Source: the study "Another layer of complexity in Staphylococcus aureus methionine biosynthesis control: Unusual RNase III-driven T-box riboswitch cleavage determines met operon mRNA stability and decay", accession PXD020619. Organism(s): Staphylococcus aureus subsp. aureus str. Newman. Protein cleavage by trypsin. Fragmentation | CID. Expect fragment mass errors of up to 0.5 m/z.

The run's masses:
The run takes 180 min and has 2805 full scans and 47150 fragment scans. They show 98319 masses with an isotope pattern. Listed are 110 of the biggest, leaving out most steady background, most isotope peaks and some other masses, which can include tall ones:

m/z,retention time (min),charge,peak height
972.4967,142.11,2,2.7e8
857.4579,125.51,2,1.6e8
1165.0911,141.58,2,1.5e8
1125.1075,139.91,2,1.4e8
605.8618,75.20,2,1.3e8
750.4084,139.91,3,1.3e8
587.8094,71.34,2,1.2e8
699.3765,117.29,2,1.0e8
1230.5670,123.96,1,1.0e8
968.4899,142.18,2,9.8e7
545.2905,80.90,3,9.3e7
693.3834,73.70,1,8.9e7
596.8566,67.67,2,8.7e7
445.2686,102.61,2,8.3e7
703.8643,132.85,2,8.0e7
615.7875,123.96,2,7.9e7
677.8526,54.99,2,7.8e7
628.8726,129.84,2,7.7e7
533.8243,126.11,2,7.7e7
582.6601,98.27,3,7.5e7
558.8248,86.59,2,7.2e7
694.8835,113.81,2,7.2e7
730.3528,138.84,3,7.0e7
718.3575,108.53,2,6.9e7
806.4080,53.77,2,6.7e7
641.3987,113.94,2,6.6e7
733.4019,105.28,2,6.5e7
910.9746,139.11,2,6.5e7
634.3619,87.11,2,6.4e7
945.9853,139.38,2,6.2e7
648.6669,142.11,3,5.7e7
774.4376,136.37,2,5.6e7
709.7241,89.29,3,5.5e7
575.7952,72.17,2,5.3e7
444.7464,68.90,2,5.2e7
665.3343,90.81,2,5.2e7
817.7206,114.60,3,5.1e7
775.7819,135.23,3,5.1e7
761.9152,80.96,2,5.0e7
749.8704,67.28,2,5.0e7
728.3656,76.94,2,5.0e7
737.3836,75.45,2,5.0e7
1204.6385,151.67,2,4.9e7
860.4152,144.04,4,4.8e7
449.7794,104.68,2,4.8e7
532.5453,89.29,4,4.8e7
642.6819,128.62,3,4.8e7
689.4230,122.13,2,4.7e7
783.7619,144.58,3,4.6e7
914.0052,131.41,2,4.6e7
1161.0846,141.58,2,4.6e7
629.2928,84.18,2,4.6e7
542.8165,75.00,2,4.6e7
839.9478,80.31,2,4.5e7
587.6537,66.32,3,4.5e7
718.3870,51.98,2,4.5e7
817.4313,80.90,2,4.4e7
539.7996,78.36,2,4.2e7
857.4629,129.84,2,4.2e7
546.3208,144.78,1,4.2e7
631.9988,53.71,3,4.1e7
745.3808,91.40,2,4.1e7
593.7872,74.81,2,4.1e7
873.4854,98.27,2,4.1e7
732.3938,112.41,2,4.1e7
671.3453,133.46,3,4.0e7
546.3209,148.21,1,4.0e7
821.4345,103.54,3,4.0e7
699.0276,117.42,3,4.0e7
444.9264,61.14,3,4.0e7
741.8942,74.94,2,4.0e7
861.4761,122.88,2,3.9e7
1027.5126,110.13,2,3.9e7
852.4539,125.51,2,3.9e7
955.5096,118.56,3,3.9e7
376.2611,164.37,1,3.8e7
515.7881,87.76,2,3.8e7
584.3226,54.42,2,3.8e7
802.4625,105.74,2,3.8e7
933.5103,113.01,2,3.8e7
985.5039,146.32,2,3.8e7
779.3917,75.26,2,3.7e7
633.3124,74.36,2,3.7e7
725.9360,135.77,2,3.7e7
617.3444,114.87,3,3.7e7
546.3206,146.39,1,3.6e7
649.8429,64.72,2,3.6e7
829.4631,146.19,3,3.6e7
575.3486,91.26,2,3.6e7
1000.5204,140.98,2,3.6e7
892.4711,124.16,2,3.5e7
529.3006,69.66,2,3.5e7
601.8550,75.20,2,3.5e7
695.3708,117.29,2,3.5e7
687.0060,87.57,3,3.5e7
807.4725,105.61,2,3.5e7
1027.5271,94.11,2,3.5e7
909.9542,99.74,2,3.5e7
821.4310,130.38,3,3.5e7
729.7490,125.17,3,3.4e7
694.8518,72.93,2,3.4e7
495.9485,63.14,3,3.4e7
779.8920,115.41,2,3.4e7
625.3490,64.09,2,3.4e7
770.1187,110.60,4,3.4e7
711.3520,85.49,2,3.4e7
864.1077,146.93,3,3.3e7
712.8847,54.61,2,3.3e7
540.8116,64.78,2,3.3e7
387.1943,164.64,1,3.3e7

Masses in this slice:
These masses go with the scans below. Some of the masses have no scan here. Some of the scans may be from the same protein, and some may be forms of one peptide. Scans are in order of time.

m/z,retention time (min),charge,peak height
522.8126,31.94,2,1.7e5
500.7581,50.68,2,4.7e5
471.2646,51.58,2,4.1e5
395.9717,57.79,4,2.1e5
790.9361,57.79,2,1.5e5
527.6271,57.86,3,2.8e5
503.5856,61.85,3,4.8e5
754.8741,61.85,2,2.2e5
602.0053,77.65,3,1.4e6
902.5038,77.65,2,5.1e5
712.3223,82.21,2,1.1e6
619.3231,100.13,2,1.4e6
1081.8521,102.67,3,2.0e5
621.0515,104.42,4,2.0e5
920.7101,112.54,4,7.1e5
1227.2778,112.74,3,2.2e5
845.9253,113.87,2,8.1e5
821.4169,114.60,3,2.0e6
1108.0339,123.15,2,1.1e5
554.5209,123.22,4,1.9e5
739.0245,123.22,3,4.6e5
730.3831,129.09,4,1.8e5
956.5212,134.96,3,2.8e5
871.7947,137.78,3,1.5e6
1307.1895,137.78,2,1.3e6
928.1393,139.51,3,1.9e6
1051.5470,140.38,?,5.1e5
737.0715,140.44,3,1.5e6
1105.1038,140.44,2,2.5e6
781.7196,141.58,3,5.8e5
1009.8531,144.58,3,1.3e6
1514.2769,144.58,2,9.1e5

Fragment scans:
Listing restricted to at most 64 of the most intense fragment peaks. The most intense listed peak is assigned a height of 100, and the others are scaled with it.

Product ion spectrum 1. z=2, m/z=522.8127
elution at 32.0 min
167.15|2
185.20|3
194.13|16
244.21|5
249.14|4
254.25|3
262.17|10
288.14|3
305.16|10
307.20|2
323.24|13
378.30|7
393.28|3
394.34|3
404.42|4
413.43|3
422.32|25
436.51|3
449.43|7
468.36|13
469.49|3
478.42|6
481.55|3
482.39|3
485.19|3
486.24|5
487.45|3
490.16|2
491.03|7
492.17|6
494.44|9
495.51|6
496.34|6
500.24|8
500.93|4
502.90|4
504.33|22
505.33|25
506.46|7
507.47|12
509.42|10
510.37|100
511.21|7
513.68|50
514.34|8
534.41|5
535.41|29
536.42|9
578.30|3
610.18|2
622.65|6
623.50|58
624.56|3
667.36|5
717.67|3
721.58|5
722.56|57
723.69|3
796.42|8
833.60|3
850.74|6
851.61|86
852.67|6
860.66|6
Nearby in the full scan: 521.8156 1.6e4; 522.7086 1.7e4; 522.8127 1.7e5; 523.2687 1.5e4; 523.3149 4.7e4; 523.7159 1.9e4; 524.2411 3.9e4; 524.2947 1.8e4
Ions assigned:
185.20 → y1 +R[Label:13C(6)15N(4)]
413.43 → y3 +VE
510.37 → y4 +P
623.50 → y5 +I
722.56 → y6 +V
851.61 → y7 +E
494.44 → y8^2 +K[Label:13C(6)15N(2)]
194.13 → b2 +GK[Label:13C(6)15N(2)]
323.24 → b3 +E
422.32 → b4 +V
535.41 → b5 +I
860.66 → b8 +PVE
167.15 → y1-H2O
833.60 → y7-H2O
305.16 → b3-H2O
394.34 → a4
513.68 → p-H2O^2
511.21 → y4+i
536.42 → b5+i
624.56 → y5+i
723.69 → y6+i
852.67 → y7+i
Call: GK[Label:13C(6)15N(2)]EVIPVER[Label:13C(6)15N(4)] (confidence 99%)
Protein: Iron-sulfur cluster carrier protein (NWMN_2067, A0A0H3K9T9)

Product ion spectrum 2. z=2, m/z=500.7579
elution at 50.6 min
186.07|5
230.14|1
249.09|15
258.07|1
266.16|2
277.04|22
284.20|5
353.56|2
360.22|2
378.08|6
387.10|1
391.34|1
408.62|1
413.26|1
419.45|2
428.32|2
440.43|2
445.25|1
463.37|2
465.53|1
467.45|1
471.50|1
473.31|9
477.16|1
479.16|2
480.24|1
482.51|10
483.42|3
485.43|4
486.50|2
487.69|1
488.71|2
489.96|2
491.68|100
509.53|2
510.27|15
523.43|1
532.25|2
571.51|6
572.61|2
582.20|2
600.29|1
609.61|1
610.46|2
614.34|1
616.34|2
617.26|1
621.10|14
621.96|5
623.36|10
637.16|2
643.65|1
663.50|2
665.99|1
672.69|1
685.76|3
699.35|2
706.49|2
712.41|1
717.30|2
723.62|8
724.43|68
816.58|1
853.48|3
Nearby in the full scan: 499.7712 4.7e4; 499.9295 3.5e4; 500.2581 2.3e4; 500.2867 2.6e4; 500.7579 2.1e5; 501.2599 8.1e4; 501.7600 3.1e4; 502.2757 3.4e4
Ions assigned:
284.20 → y2 +EK[Label:13C(6)15N(2)]
510.27 → y4 +PE
623.36 → y5 +L
724.43 → y6 +T
853.48 → y7 +E
277.04 → b2 +FE
378.08 → b3 +T
717.30 → b6 +LPE
706.49 → y6-H2O
473.31 → b4-H2O
249.09 → a2
491.68 → p-H2O^2
Call: FETLPEEK[Label:13C(6)15N(2)] (confidence 99%)
Protein: Iron-sulfur cluster carrier protein (NWMN_2067, A0A0H3K9T9)

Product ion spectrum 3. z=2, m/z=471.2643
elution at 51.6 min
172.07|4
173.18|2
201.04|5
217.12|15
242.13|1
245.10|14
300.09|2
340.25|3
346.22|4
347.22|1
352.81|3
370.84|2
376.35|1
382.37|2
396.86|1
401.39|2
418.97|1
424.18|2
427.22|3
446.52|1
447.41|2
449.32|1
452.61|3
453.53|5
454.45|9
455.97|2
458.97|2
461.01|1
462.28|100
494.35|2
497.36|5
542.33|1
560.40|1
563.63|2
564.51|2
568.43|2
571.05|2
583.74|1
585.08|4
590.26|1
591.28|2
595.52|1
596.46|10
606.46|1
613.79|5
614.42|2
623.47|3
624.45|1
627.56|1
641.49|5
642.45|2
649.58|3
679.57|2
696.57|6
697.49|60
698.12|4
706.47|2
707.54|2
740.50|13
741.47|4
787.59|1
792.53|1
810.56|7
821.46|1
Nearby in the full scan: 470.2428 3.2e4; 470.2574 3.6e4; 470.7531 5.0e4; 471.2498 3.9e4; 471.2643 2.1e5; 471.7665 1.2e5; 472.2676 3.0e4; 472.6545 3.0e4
Ions assigned:
497.36 → y4
596.46 → y5 +V
697.49 → y6 +T
810.56 → y7 +L
245.10 → b2 +ML
346.22 → b3 +T
427.22 → b4-H2O
217.12 → a2
462.28 → p-H2O^2
Call: MLTVDQVK[Label:13C(6)15N(2)] (confidence 99%)
Protein: Iron-sulfur cluster carrier protein (NWMN_2067, A0A0H3K9T9)

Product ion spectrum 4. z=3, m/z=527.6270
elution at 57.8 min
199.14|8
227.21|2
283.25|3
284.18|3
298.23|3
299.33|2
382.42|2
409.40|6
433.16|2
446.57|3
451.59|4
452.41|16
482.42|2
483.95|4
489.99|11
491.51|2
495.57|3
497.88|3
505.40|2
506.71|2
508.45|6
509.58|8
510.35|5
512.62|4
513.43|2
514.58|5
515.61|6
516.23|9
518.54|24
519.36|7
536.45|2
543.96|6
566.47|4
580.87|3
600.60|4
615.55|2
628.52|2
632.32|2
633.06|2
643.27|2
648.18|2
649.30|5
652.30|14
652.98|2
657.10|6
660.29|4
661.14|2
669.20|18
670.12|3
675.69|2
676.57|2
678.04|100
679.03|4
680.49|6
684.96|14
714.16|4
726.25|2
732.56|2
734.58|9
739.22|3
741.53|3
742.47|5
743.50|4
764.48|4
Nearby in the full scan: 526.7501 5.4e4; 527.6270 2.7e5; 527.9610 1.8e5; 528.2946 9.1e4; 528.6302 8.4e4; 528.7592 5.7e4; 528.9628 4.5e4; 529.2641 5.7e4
Ions assigned:
566.47 → y5
680.49 → y6 +N
678.04 → y12^2
452.41 → y12^3
734.58 → y13^2 +I
489.99 → y13^3
227.21 → b2 +LI
284.18 → b3 +G
764.48 → b7
199.14 → a2
669.20 → y12-H2O^2 or y12-NH3^2
Call: LIGHDIDHNALLNK[Label:13C(6)15N(2)] (confidence 99%)
Protein: RecJ-like phosphoesterase (NWMN_1598, A0A0H3K906)

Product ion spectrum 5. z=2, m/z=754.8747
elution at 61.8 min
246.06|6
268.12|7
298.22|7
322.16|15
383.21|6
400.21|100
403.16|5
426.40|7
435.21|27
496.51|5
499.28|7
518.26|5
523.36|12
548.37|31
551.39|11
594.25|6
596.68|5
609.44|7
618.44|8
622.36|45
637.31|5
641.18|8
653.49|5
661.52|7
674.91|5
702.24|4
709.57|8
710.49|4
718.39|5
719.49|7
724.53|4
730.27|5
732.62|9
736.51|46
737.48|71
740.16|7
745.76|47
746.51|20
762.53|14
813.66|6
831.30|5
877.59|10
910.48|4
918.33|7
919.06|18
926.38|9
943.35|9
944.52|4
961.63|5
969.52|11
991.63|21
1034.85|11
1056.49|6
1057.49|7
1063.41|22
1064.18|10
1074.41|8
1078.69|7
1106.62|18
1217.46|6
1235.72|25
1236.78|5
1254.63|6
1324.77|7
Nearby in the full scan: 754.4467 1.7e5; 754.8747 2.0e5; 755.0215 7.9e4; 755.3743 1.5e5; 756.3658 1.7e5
Ions assigned:
322.16 → y2 +HR[Label:13C(6)15N(4)]
435.21 → y3 +I
548.37 → y4 +I
661.52 → y5 +I
762.53 → y6 +T
877.59 → y7 +D
991.63 → y8 +N
496.51 → y8^2
1106.62 → y9 +D
1235.72 → y10 +E
618.44 → y10^2
674.91 → y11^2 +I
403.16 → b3 +C[Carbamidomethyl]IE
518.26 → b4 +D
1074.41 → b9
1324.77 → b11 +IH
730.27 → b6-NH3
831.30 → b7-NH3
943.35 → b8-H2O
1056.49 → b9-H2O
1057.49 → b9-NH3
745.76 → p-H2O^2
1236.78 → y10+i
Call: C[Carbamidomethyl]IEDNDTIIIHR[Label:13C(6)15N(4)] (confidence 99%)
Protein: RecJ-like phosphoesterase (NWMN_1598, A0A0H3K906)

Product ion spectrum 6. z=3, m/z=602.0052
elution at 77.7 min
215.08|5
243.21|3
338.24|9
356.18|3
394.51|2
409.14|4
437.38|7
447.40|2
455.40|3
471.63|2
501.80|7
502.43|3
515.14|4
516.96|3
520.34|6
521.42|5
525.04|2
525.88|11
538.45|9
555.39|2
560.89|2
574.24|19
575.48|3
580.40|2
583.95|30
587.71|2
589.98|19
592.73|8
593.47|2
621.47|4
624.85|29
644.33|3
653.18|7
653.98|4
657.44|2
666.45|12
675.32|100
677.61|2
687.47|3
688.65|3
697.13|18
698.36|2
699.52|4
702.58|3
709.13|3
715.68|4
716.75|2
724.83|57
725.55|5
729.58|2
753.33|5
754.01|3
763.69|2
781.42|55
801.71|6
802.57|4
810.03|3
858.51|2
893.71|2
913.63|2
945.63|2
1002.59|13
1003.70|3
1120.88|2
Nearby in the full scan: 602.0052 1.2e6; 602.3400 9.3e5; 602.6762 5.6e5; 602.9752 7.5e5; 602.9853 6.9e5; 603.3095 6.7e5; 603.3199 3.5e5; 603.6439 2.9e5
Ions assigned:
644.33 → y6
913.63 → y9 +PTA
525.88 → y10^2 +H
574.24 → y11^2 +P
624.85 → y12^2 +T
675.32 → y13^2 +T
724.83 → y14^2 +V
781.42 → y15^2 +I
243.21 → b2 +EI
356.18 → b3 +I
455.40 → b4 +V
657.44 → b6 +TT
555.39 → y5-H2O
666.45 → y13-H2O^2
338.24 → b3-H2O
538.45 → b5-H2O
215.08 → a2
Call: EIIVTTPHPTAAFVAAR[Label:13C(6)15N(4)] (confidence 99%)
Protein: Iron-sulfur cluster carrier protein (NWMN_2067, A0A0H3K9T9)

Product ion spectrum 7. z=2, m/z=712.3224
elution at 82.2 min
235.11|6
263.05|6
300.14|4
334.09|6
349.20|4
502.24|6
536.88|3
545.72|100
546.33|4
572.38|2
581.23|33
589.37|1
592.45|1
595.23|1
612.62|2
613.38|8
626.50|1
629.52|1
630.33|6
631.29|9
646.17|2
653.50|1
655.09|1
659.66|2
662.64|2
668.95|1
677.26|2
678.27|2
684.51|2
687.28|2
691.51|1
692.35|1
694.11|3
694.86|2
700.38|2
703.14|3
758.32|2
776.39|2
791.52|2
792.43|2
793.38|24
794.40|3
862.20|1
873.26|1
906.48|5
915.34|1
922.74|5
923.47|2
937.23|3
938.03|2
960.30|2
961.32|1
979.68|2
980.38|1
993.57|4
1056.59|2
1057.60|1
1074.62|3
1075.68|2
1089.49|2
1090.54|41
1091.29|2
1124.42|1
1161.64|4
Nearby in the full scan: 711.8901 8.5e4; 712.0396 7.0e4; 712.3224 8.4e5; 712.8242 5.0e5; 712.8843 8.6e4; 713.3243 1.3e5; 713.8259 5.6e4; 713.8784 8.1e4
Ions assigned:
300.14 → y2 +DR[Label:13C(6)15N(4)]
502.24 → y4 +SD
630.33 → y5 +Q
793.38 → y6 +Y
906.48 → y7 +I
993.57 → y8 +S
1090.54 → y9 +P
545.72 → y9^2
1161.64 → y10 +A
581.23 → y10^2
263.05 → b2 +DF
334.09 → b3 +A
631.29 → b6 +PSI
794.40 → b7 +Y
536.88 → y9-H2O^2
613.38 → b6-H2O
235.11 → a2
Call: DFAPSIYQSDDR[Label:13C(6)15N(4)] (confidence 99%)
Protein: Iron-sulfur cluster carrier protein (NWMN_2067, A0A0H3K9T9)

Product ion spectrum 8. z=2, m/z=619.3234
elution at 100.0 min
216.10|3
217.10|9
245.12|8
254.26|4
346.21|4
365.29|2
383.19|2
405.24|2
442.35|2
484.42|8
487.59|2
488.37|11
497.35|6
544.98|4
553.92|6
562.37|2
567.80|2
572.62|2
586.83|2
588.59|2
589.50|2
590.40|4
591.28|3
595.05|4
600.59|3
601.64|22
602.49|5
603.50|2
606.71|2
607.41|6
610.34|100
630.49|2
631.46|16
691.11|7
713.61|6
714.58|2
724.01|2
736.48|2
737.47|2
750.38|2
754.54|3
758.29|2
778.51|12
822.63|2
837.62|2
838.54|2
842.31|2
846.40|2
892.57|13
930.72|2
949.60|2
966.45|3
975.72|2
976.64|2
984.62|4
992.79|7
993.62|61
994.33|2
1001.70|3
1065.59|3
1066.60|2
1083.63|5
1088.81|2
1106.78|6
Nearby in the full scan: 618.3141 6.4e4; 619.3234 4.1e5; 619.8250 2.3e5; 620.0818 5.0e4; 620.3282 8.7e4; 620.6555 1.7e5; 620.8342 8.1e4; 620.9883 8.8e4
Ions assigned:
254.26 → y2 +VK[Label:13C(6)15N(2)]
484.42 → y4 +TE
631.46 → y5 +F
778.51 → y6 +F
892.57 → y7 +N
993.62 → y8 +T
497.35 → y8^2
1106.78 → y9 +L
553.92 → y9^2
245.12 → b2 +ML
346.21 → b3 +T
607.41 → b5 +NF
754.54 → b6 +F
984.62 → b8 +TE
1083.63 → b9 +V
488.37 → y8-H2O^2
442.35 → b4-H2O
590.40 → b5-NH3
736.48 → b6-H2O
966.45 → b8-H2O
1065.59 → b9-H2O
217.10 → a2
610.34 → p-H2O^2
Call: MLTNFFTEVK[Label:13C(6)15N(2)] (confidence 99%)
Protein: Iron-sulfur cluster carrier protein (NWMN_2067, A0A0H3K9T9)

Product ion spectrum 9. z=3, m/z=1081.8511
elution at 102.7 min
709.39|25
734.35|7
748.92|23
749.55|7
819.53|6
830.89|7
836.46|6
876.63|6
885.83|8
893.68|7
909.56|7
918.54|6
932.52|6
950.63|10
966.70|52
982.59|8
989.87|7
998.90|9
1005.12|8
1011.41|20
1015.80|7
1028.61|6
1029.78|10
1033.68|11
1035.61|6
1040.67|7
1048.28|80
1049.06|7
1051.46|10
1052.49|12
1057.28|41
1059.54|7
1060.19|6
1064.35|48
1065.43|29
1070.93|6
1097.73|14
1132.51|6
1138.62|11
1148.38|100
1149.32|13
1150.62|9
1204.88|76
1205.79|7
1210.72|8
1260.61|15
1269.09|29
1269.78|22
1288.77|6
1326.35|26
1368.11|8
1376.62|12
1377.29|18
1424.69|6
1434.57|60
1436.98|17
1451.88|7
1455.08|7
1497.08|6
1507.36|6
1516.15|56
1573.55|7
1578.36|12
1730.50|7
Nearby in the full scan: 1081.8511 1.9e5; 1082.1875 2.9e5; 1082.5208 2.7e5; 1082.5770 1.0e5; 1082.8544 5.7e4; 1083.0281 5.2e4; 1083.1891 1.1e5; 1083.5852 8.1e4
Ions assigned:
1035.61 → y8
1150.62 → y9 +D
748.92 → y12^2 +PLK[Label:13C(6)15N(2)]
966.70 → y16^2
1048.28 → y17^2 +Y
1097.73 → y18^2 +V
1148.38 → y19^2 +T
1204.88 → y20^2 +I
1269.09 → y21^2 +E
1326.35 → y22^2 +N
1376.62 → y23^2 +T
1434.57 → y24^2 +D
1516.15 → y25^2 +Y
836.46 → b7
932.52 → b8-NH3
1260.61 → y21-NH3^2 or y21-H2O^2
Call: VNYDTNEITVYGNTYPLK[Label:13C(6)15N(2)]DTC[Carbamidomethyl]FQTVNR[Label:13C(6)15N(4)] (confidence 99%)
Protein: Fructose-1,6-bisphosphatase class 3 (fbp, A6QK04)

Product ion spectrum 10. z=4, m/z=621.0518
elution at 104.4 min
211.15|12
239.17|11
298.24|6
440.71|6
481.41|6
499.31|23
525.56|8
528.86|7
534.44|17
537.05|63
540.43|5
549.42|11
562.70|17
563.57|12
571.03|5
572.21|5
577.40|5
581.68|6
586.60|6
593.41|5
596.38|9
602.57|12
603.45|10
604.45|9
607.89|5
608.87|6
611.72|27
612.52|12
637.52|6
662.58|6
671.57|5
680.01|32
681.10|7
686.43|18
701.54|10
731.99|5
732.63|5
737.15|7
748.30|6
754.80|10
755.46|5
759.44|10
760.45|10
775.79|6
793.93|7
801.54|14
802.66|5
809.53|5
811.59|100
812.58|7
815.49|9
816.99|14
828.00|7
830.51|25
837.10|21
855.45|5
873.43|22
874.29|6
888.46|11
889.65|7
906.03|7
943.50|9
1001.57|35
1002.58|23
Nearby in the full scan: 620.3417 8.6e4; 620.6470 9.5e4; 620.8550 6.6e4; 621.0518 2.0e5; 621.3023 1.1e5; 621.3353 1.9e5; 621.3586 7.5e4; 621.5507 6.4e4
Ions assigned:
298.24 → y2 +LR[Label:13C(6)15N(4)]
534.44 → y4 +HV
662.58 → y5 +Q
809.53 → y6 +F
440.71 → y7^2 +A
680.01 → y11^2
748.30 → y12^2 +H
499.31 → y12^3
537.05 → y13^3 +L
906.03 → y15^2 +SD
686.43 → y17^3 +FV
873.43 → b8
562.70 → b10^2 +LH
801.54 → b14^2
837.10 → b15^2 +A
855.45 → b8-H2O
874.29 → b8+i
Call: GTEHFVSDLHGEYEAFQHVLR[Label:13C(6)15N(4)] (confidence 99%)
Protein: Fructose-1,6-bisphosphatase class 3 (fbp, A6QK04)

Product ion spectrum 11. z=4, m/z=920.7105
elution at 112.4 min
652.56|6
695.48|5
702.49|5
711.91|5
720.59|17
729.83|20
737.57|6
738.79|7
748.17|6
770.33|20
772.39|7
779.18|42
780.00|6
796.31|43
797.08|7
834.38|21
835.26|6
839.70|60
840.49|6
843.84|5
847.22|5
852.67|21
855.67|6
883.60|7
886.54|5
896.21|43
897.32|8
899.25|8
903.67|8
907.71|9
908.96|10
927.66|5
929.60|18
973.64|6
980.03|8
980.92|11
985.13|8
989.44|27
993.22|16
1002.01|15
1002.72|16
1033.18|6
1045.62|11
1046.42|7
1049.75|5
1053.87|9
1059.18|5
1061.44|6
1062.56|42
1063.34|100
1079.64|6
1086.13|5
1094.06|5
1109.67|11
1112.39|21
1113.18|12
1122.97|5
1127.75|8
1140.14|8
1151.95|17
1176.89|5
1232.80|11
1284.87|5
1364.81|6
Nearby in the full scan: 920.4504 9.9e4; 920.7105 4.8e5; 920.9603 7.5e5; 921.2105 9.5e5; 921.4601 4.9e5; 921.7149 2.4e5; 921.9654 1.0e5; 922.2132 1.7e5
Ions assigned:
1364.81 → y11
796.31 → y13^2 +PE
839.70 → y14^2 +S
896.21 → y15^2 +L
989.44 → y17^2 +EG
1062.56 → y18^2 +F
1112.39 → y19^2 +V
1151.95 → y30^3
929.60 → b8
779.18 → b14^2
852.67 → b15^2 +F
1002.01 → b18^2 +EGL
1045.62 → b19^2 +S
1094.06 → b20^2 +P
1232.80 → y10-H2O
980.03 → y17-H2O^2
993.22 → b18-H2O^2
Call: NIESGHYQPTTTQVFEGLSPENLYQAHQLLEK[Label:13C(6)15N(2)] (confidence 90%)
Protein: Zinc-type alcohol dehydrogenase-like protein (NWMN_2090, A0A0H3K9W7)

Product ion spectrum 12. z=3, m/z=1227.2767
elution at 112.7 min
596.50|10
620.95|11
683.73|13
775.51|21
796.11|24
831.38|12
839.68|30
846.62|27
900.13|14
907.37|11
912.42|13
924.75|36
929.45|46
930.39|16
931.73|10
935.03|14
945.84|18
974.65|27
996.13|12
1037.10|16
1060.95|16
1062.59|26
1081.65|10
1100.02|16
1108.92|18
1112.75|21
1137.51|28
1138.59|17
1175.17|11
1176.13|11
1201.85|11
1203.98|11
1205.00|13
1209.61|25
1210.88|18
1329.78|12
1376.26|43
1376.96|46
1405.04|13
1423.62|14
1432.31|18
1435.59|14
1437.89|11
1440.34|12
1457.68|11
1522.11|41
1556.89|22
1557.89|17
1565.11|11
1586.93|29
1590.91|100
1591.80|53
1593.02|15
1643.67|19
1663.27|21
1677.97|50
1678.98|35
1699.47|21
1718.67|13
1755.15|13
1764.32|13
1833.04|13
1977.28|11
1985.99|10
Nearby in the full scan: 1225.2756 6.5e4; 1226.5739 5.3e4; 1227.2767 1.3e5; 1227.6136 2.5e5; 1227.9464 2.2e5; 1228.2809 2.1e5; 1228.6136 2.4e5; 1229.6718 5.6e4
The same neutral mass as scan 11, at another charge and at about the same time. Shared peaks include that scan's b8, y13^2, y14^2 and y18^2.
Ions assigned:
775.51 → y6
846.62 → y7 +A
974.65 → y8 +Q
1590.91 → y13
796.11 → y13^2
1677.97 → y14 +S
839.68 → y14^2
924.75 → y16^2 +GL
1062.59 → y18^2 +FE
1376.26 → y24^2
1440.34 → y25^2 +Q
1060.95 → y27^3 +HY
1108.92 → y29^3 +SG
929.45 → b8
1329.78 → b12
1457.68 → b13 +Q
1556.89 → b14 +V
1833.04 → b16 +FE
945.84 → b17^2 +G
912.42 → b8-NH3
1985.99 → b18-NH3
1176.13 → y20^2 or b31^3
1522.11 → y26^2 or b27^2
930.39 → b8+i
1557.89 → b14+i
1591.80 → y13+i
1678.98 → y14+i
Call: NIESGHYQPTTTQVFEGLSPENLYQAHQLLEK[Label:13C(6)15N(2)] (confidence 90%)
Protein: Zinc-type alcohol dehydrogenase-like protein (NWMN_2090, A0A0H3K9W7)

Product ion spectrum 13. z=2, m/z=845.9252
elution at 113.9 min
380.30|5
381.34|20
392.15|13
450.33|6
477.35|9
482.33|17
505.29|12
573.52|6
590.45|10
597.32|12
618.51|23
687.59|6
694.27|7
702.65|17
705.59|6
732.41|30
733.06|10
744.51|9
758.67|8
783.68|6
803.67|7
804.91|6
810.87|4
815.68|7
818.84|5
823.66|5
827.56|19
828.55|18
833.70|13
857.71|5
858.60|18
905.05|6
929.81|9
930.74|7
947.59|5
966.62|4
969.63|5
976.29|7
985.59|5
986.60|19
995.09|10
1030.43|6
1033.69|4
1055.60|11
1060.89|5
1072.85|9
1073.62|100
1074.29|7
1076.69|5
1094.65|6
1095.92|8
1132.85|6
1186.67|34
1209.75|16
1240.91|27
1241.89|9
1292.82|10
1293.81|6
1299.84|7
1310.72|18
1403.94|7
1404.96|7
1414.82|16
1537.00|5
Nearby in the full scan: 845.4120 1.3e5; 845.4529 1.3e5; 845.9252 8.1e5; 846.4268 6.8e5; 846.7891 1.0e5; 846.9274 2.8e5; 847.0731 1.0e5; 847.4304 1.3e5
Ions assigned:
381.34 → y3 +PEK[Label:13C(6)15N(2)]
482.33 → y4 +T
597.32 → y5 +D
744.51 → y6 +F
858.60 → y7 +N
986.60 → y8 +Q
1073.62 → y9 +S
1186.67 → y10 +L
1299.84 → y11 +L
1414.82 → y12 +D
392.15 → b3 +YLD
505.29 → b4 +L
618.51 → b5 +L
705.59 → b6 +S
947.59 → b8 +QN
1094.65 → b9 +F
1209.75 → b10 +D
1310.72 → b11 +T
969.63 → y8-NH3
1055.60 → y9-H2O
687.59 → b6-H2O
815.68 → b7-H2O
1076.69 → b9-H2O
1292.82 → b11-H2O
477.35 → a4
590.45 → a5
Call: YLDLLSQNFDTPEK[Label:13C(6)15N(2)] (confidence 99%)
Protein: Fructose-1,6-bisphosphatase class 3 (fbp, A6QK04)

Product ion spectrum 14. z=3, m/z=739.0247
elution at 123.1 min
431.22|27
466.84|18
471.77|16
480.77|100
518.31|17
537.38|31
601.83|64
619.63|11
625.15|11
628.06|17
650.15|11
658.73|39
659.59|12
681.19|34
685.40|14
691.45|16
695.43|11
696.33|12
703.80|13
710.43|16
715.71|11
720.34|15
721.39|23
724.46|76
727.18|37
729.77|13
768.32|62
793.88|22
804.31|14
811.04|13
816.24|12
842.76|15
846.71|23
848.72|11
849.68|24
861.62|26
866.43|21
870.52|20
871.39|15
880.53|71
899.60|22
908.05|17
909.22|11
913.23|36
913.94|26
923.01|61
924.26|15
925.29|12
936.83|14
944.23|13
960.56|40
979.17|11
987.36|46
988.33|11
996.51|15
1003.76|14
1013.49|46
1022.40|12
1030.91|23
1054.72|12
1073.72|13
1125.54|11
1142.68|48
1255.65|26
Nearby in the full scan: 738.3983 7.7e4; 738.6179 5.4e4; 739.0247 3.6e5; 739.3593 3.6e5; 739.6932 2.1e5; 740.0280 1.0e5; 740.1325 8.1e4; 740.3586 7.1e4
Ions assigned:
518.31 → y4
681.19 → y5 +Y
899.60 → y7 +MS
1013.49 → y8 +N
1142.68 → y9 +E
1255.65 → y10 +I
691.45 → b6
804.31 → b7 +L
861.62 → b8 +G
960.56 → b9 +V
480.77 → b9^2
1073.72 → b10 +I
537.38 → b10^2
601.83 → b11^2 +E
724.46 → b13^2 +NM
849.68 → b15^2 +SY
923.01 → b16^2 +F
987.36 → b17^2 +E
996.51 → y8-NH3
658.73 → b12^2 or b17^3
768.32 → y6 or b14^2
Call: HTDHSILGVIENMSYFESK[Label:13C(6)15N(2)] (confidence 99%)
Protein: Iron-sulfur cluster carrier protein (NWMN_2067, A0A0H3K9T9)

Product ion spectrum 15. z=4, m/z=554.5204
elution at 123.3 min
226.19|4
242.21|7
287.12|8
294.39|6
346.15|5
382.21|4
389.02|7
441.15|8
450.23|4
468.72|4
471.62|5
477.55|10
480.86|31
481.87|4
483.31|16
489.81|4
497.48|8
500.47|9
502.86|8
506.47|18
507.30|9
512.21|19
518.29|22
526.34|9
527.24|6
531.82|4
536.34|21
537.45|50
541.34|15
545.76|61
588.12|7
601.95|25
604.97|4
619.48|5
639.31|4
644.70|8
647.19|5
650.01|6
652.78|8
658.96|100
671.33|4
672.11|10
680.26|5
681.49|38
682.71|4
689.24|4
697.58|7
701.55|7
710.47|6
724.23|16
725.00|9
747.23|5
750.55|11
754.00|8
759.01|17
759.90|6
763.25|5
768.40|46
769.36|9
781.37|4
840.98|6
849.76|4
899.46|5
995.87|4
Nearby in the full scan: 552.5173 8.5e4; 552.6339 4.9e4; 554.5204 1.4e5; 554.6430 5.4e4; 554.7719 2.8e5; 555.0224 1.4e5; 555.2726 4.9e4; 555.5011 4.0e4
Same neutral mass as scan 14, in a different charge state and at about the same time. The peaks in common include that scan's b9^2, b10^2, b11^2, b13^2, y4, y5 and y7.
Ions assigned:
242.21 → y2 +SK[Label:13C(6)15N(2)]
518.29 → y4 +FE
681.49 → y5 +Y
768.40 → y6 +S
899.46 → y7 +M
480.86 → b9^2
537.45 → b10^2 +I
601.95 → b11^2 +E
724.23 → b13^2 +NM
483.31 → b13^3
759.01 → b14-H2O^2
658.96 → b12^2 or b17^3
769.36 → y6+i
Call: HTDHSILGVIENMSYFESK[Label:13C(6)15N(2)] (confidence 99%)
Protein: Iron-sulfur cluster carrier protein (NWMN_2067, A0A0H3K9T9)

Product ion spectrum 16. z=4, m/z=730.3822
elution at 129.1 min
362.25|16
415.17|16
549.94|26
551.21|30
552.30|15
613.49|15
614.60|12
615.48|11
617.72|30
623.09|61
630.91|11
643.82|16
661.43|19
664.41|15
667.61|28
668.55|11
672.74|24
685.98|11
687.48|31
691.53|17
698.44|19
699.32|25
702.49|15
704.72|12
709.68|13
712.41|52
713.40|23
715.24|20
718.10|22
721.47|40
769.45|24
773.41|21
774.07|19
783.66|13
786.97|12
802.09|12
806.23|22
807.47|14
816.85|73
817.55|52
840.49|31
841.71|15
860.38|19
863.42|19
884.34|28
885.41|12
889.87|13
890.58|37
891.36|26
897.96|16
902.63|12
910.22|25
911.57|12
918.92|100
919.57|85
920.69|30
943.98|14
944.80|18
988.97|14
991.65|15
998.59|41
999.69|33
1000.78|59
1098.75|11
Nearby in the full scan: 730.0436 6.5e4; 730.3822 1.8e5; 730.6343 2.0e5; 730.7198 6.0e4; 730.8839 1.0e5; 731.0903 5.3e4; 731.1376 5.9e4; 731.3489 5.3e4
Ions assigned:
687.48 → y6
773.41 → y14^2
816.85 → y15^2 +S
890.58 → y16^2 +F
918.92 → y17^2 +G
1000.78 → y18^2 +Y
691.53 → b7
919.57 → b9 +DI
643.82 → b12^2 +YGF
920.69 → b9+i
Call: K[Label:13C(6)15N(2)]VGLVDADIYGFSVPDMMGIDEK[Label:13C(6)15N(2)]PGIK[Label:13C(6)15N(2)] (confidence 90%)
Protein: Iron-sulfur cluster carrier protein (NWMN_2067, A0A0H3K9T9)

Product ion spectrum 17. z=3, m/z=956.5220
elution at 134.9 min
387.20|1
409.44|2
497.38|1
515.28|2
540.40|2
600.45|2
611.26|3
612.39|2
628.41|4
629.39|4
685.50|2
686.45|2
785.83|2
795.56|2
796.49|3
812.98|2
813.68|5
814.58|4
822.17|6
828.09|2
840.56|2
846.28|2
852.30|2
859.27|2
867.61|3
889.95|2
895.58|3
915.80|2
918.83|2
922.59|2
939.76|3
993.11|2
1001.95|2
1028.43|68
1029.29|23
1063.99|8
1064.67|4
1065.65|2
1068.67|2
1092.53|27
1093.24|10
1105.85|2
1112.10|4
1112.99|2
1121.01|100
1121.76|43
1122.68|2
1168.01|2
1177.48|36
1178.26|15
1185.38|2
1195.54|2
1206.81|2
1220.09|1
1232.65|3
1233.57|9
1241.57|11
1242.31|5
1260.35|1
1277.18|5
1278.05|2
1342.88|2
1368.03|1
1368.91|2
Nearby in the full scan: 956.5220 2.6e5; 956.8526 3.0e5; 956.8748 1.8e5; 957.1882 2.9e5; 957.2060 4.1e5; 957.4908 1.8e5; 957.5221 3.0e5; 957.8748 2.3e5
Ions assigned:
859.27 → y16^2
1028.43 → y19^2 +PQL
1063.99 → y20^2 +A
1092.53 → y21^2 +G
1121.01 → y22^2 +G
1177.48 → y23^2 +L
1241.57 → y24^2 +Q
828.09 → y24^3
515.28 → b5
628.41 → b6 +L
813.68 → b9 +GGA
611.26 → b6-NH3
796.49 → b9-NH3
Call: LAMAQLGGAPQLDLQMAVVNALK[Label:13C(6)15N(2)]ENGAK[Label:13C(6)15N(2)] (confidence 90%)
Protein: Iron-sulfur cluster carrier protein (NWMN_2067, A0A0H3K9T9)

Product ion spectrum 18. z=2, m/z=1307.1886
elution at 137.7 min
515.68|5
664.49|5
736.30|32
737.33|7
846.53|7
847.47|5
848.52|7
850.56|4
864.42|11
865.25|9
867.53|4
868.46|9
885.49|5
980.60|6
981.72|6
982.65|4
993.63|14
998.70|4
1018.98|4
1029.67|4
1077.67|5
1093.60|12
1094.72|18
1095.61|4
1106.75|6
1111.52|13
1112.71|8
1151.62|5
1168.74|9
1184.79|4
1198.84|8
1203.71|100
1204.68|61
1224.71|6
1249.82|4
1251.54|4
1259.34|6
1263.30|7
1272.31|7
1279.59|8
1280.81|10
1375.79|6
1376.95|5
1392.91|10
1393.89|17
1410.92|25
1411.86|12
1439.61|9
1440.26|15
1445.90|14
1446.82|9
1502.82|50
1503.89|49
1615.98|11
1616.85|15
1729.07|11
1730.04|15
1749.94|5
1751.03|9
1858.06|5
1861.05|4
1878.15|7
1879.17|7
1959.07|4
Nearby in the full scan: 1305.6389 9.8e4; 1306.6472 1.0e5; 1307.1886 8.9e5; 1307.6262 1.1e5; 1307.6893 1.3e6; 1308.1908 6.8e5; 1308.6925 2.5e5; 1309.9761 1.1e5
Ions assigned:
736.30 → y6
864.42 → y7 +Q
993.63 → y8 +E
1106.75 → y9 +L
1203.71 → y10 +P
1445.90 → y12 +EL
1502.82 → y13 +G
1615.98 → y14 +L
1729.07 → y15 +L
885.49 → b8
998.70 → b9 +L
1111.52 → b10 +L
1168.74 → b11 +G
1410.92 → b13 +EL
1749.94 → b16 +PLE
1878.15 → b17 +Q
846.53 → y7-H2O
867.53 → b8-H2O
868.46 → b8-NH3
980.60 → b9-H2O
1094.72 → b10-NH3
1151.62 → b11-NH3
1280.81 → b12-NH3
1392.91 → b13-H2O
1393.89 → b13-NH3
1861.05 → b17-NH3
737.33 → y6+i
1095.61 → b10-NH3+i
1112.71 → b10+i
1204.68 → y10+i
1411.86 → b13+i
1446.82 → y12+i
1503.89 → y13+i
1879.17 → b17+i
Call: LADELNTQLLGELPLEQPSWNPK[Label:13C(6)15N(2)] (confidence 90%)
Protein: Iron-sulfur cluster carrier protein (NWMN_2067, A0A0H3K9T9)

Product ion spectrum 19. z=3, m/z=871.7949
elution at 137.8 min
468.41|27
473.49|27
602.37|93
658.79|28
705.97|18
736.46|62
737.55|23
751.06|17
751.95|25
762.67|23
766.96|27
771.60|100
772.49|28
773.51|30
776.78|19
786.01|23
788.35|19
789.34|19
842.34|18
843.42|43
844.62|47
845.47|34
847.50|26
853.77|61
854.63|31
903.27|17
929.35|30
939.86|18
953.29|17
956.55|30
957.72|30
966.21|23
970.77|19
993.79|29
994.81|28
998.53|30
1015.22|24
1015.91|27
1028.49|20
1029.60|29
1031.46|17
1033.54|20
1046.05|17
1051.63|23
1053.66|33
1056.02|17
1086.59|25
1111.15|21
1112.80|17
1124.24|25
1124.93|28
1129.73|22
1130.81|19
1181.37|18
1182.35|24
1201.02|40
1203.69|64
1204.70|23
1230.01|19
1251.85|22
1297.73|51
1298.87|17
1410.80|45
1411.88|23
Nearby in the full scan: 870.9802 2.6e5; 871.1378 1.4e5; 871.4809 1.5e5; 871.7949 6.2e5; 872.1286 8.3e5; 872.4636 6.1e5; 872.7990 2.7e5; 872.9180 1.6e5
Same neutral mass as scan 18, in a different charge state and at about the same time. The peaks in common include that scan's b9, b13, y6 and y10.
Ions assigned:
736.46 → y6
1203.69 → y10
602.37 → y10^2
658.79 → y11^2 +L
751.95 → y13^2 +GE
929.35 → y16^2 +QLL
998.53 → b9
1297.73 → b12 +LGE
1410.80 → b13 +L
705.97 → b13^2
939.86 → b17^2
1124.93 → b20^2 +PSW
847.50 → y7-NH3
737.55 → y6+i
1204.70 → y10+i
1298.87 → b12+i
1411.88 → b13+i
Call: LADELNTQLLGELPLEQPSWNPK[Label:13C(6)15N(2)] (confidence 90%)
Protein: Iron-sulfur cluster carrier protein (NWMN_2067, A0A0H3K9T9)

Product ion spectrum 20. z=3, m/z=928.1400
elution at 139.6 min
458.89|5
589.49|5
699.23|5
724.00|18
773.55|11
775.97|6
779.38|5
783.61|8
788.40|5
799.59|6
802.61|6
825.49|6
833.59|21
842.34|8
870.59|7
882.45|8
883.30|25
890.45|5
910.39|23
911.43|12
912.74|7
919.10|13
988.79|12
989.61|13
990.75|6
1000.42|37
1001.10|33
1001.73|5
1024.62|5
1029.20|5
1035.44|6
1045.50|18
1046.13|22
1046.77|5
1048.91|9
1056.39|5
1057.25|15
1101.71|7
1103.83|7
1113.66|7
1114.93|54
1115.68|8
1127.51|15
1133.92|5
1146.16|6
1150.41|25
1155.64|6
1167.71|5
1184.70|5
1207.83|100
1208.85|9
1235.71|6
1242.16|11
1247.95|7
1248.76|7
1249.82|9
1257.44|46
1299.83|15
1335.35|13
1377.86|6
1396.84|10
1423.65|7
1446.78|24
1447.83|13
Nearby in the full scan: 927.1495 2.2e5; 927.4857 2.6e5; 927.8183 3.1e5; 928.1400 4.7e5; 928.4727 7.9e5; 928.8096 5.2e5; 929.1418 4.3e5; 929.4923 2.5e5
Compared with scan 16, this peptide measures about 136.10 Da lighter. Shared peaks include scan 16's y14^2, y16^2, y17^2 and y18^2. Moved by the same mass: that scan's b9 to 783.61 (b8 here).
Ions assigned:
802.61 → y7
1446.78 → y13
724.00 → y13^2
773.55 → y14^2 +V
890.45 → y16^2 +FS
919.10 → y17^2 +G
1000.42 → y18^2 +Y
1057.25 → y19^2 +I
1114.93 → y20^2 +D
1207.83 → y22^2 +DA
1257.44 → y23^2 +V
783.61 → b8
1150.41 → y21^2 or b11
1447.83 → y13+i
Call: VGLVDADIYGFSVPDMMGIDEK[Label:13C(6)15N(2)]PGIK[Label:13C(6)15N(2)] (confidence 90%)
Protein: Iron-sulfur cluster carrier protein (NWMN_2067, A0A0H3K9T9)

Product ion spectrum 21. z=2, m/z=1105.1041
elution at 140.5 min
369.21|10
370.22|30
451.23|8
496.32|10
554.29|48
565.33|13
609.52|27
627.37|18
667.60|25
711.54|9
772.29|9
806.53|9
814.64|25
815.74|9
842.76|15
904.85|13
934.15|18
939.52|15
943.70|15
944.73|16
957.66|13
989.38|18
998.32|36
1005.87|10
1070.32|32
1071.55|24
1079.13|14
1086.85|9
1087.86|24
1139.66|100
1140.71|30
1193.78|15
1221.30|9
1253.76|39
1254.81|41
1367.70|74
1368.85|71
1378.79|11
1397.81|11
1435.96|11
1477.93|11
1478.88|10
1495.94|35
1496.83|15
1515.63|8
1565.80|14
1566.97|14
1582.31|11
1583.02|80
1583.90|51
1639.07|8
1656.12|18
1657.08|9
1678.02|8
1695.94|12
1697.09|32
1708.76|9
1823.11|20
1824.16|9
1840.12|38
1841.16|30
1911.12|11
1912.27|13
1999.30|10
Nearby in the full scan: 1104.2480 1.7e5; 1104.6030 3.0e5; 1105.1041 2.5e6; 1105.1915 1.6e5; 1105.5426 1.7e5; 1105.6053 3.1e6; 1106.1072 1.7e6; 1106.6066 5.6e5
Ions assigned:
370.22 → y4
554.29 → y6 +AI
667.60 → y7 +I
814.64 → y8 +F
943.70 → y9 +E
1139.66 → y11 +PV
1253.76 → y12 +N
1367.70 → y13 +N
1495.94 → y14 +Q
1583.02 → y15 +S
1695.94 → y16 +L
998.32 → y19^2 +EGL
627.37 → b6
842.76 → b8 +SQ
1070.32 → b10 +NN
1656.12 → b15
1840.12 → b17 +AI
1911.12 → b18 +A
1477.93 → y14-H2O
1565.80 → y15-NH3
1678.02 → y16-H2O
496.32 → b5-H2O
609.52 → b6-H2O
939.52 → b9-NH3
1378.79 → b13-NH3
1823.11 → b17-NH3
815.74 → y8+i
1140.71 → y11+i
1368.85 → y13+i
1478.88 → y14-H2O+i
1496.83 → y14+i
1566.97 → y15-NH3+i
1583.90 → y15+i
1657.08 → b15+i
1824.16 → b17-NH3+i
1841.16 → b17+i
1912.27 → b18+i
Call: TIEGLLSQNNPVEFIAIASGK[Label:13C(6)15N(2)] (confidence 99%)
Protein: Iron-sulfur cluster carrier protein (NWMN_2067, A0A0H3K9T9)

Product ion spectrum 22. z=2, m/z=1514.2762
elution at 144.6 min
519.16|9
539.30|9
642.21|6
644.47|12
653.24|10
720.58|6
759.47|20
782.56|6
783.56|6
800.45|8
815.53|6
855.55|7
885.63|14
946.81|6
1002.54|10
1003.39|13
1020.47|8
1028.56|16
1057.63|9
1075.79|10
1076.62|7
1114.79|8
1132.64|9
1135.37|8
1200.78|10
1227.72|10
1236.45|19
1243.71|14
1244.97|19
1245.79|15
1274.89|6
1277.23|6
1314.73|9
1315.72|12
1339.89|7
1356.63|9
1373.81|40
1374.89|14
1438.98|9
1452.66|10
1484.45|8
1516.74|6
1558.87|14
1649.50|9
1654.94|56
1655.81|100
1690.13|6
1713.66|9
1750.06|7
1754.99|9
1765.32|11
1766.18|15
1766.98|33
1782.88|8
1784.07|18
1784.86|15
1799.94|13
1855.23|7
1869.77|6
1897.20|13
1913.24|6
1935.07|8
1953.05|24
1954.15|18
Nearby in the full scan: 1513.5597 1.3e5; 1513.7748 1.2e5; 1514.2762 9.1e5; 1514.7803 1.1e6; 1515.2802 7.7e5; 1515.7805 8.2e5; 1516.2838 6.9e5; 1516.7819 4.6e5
Ions assigned:
1028.56 → y9
1243.71 → y11 +SQ
1314.73 → y12 +A
1654.94 → y15 +PNE
1782.88 → y16 +Q
1953.05 → y18 +GI
800.45 → b7
1075.79 → b9 +QF
1132.64 → b10 +G
1373.81 → b12 +IQ
1713.66 → b15 +PNE
1935.07 → y18-H2O
653.24 → b6-H2O
1057.63 → b9-H2O
1227.72 → b11-H2O
1356.63 → b12-NH3
1452.66 → b13-H2O
1766.98 → b16-H2O
1076.62 → b9+i
1374.89 → b12+i
1954.15 → y18+i
Call: ITEDVLEQFGIQPNEASQFVNTIADIK[Label:13C(6)15N(2)] (confidence 90%)
Protein: RecJ-like phosphoesterase (NWMN_1598, A0A0H3K906)

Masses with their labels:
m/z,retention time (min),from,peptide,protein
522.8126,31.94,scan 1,GK[Label:13C(6)15N(2)]EVIPVER[Label:13C(6)15N(4)],Iron-sulfur cluster carrier protein (A0A0H3K9T9)
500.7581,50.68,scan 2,FETLPEEK[Label:13C(6)15N(2)],Iron-sulfur cluster carrier protein (A0A0H3K9T9)
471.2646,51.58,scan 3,MLTVDQVK[Label:13C(6)15N(2)],Iron-sulfur cluster carrier protein (A0A0H3K9T9)
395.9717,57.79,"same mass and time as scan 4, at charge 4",LIGHDIDHNALLNK[Label:13C(6)15N(2)],RecJ-like phosphoesterase (A0A0H3K906)
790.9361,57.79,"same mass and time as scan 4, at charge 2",LIGHDIDHNALLNK[Label:13C(6)15N(2)],RecJ-like phosphoesterase (A0A0H3K906)
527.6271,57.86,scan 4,LIGHDIDHNALLNK[Label:13C(6)15N(2)],RecJ-like phosphoesterase (A0A0H3K906)
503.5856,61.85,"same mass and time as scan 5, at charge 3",C[Carbamidomethyl]IEDNDTIIIHR[Label:13C(6)15N(4)],RecJ-like phosphoesterase (A0A0H3K906)
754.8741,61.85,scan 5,C[Carbamidomethyl]IEDNDTIIIHR[Label:13C(6)15N(4)],RecJ-like phosphoesterase (A0A0H3K906)
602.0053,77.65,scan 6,EIIVTTPHPTAAFVAAR[Label:13C(6)15N(4)],Iron-sulfur cluster carrier protein (A0A0H3K9T9)
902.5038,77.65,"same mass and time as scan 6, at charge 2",EIIVTTPHPTAAFVAAR[Label:13C(6)15N(4)],Iron-sulfur cluster carrier protein (A0A0H3K9T9)
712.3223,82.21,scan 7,DFAPSIYQSDDR[Label:13C(6)15N(4)],Iron-sulfur cluster carrier protein (A0A0H3K9T9)
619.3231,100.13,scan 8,MLTNFFTEVK[Label:13C(6)15N(2)],Iron-sulfur cluster carrier protein (A0A0H3K9T9)
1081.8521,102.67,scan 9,VNYDTNEITVYGNTYPLK[Label:13C(6)15N(2)]DTC[Carbamidomethyl]FQTVNR[Label:13C(6)15N(4)],fbp
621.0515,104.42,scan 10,GTEHFVSDLHGEYEAFQHVLR[Label:13C(6)15N(4)],fbp
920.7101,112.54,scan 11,NIESGHYQPTTTQVFEGLSPENLYQAHQLLEK[Label:13C(6)15N(2)],Zinc-type alcohol dehydrogenase-like protein (A0A0H3K9W7)
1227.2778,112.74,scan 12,NIESGHYQPTTTQVFEGLSPENLYQAHQLLEK[Label:13C(6)15N(2)],Zinc-type alcohol dehydrogenase-like protein (A0A0H3K9W7)
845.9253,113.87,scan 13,YLDLLSQNFDTPEK[Label:13C(6)15N(2)],fbp
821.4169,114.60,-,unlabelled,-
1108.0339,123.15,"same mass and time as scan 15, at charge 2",HTDHSILGVIENMSYFESK[Label:13C(6)15N(2)],Iron-sulfur cluster carrier protein (A0A0H3K9T9)
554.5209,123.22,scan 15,HTDHSILGVIENMSYFESK[Label:13C(6)15N(2)],Iron-sulfur cluster carrier protein (A0A0H3K9T9)
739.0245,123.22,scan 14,HTDHSILGVIENMSYFESK[Label:13C(6)15N(2)],Iron-sulfur cluster carrier protein (A0A0H3K9T9)
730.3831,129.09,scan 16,K[Label:13C(6)15N(2)]VGLVDADIYGFSVPDMMGIDEK[Label:13C(6)15N(2)]PGIK[Label:13C(6)15N(2)],Iron-sulfur cluster carrier protein (A0A0H3K9T9)
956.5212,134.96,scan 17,LAMAQLGGAPQLDLQMAVVNALK[Label:13C(6)15N(2)]ENGAK[Label:13C(6)15N(2)],Iron-sulfur cluster carrier protein (A0A0H3K9T9)
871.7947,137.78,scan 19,LADELNTQLLGELPLEQPSWNPK[Label:13C(6)15N(2)],Iron-sulfur cluster carrier protein (A0A0H3K9T9)
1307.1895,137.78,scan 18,LADELNTQLLGELPLEQPSWNPK[Label:13C(6)15N(2)],Iron-sulfur cluster carrier protein (A0A0H3K9T9)
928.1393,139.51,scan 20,VGLVDADIYGFSVPDMMGIDEK[Label:13C(6)15N(2)]PGIK[Label:13C(6)15N(2)],Iron-sulfur cluster carrier protein (A0A0H3K9T9)
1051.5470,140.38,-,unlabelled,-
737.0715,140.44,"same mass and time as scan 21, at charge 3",TIEGLLSQNNPVEFIAIASGK[Label:13C(6)15N(2)],Iron-sulfur cluster carrier protein (A0A0H3K9T9)
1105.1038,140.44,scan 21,TIEGLLSQNNPVEFIAIASGK[Label:13C(6)15N(2)],Iron-sulfur cluster carrier protein (A0A0H3K9T9)
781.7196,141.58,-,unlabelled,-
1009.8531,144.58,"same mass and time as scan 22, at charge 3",ITEDVLEQFGIQPNEASQFVNTIADIK[Label:13C(6)15N(2)],RecJ-like phosphoesterase (A0A0H3K906)
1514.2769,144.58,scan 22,ITEDVLEQFGIQPNEASQFVNTIADIK[Label:13C(6)15N(2)],RecJ-like phosphoesterase (A0A0H3K906)

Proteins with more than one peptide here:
- Scans 1, 2, 3, 6, 7, 8, 14, 15, 16, 17, 18, 19, 20 and 21: 12 peptides of Iron-sulfur cluster carrier protein (NWMN_2067, A0A0H3K9T9). These scans cover residues 1-8, 45-72, 78-85, 99-119, 141-176, 204-213, 244-260, 267-285 and 302-336 of its 354 residues.
- Scans 4, 5 and 22: 3 peptides of RecJ-like phosphoesterase (NWMN_1598, A0A0H3K906). These scans cover residues 11-22, 178-191 and 222-248 of its 313 residues.
- Scans 9, 10 and 13: 3 peptides of Fructose-1,6-bisphosphatase class 3 (fbp, A6QK04). These scans cover residues 13-26, 43-63 and 347-373 of its 654 residues.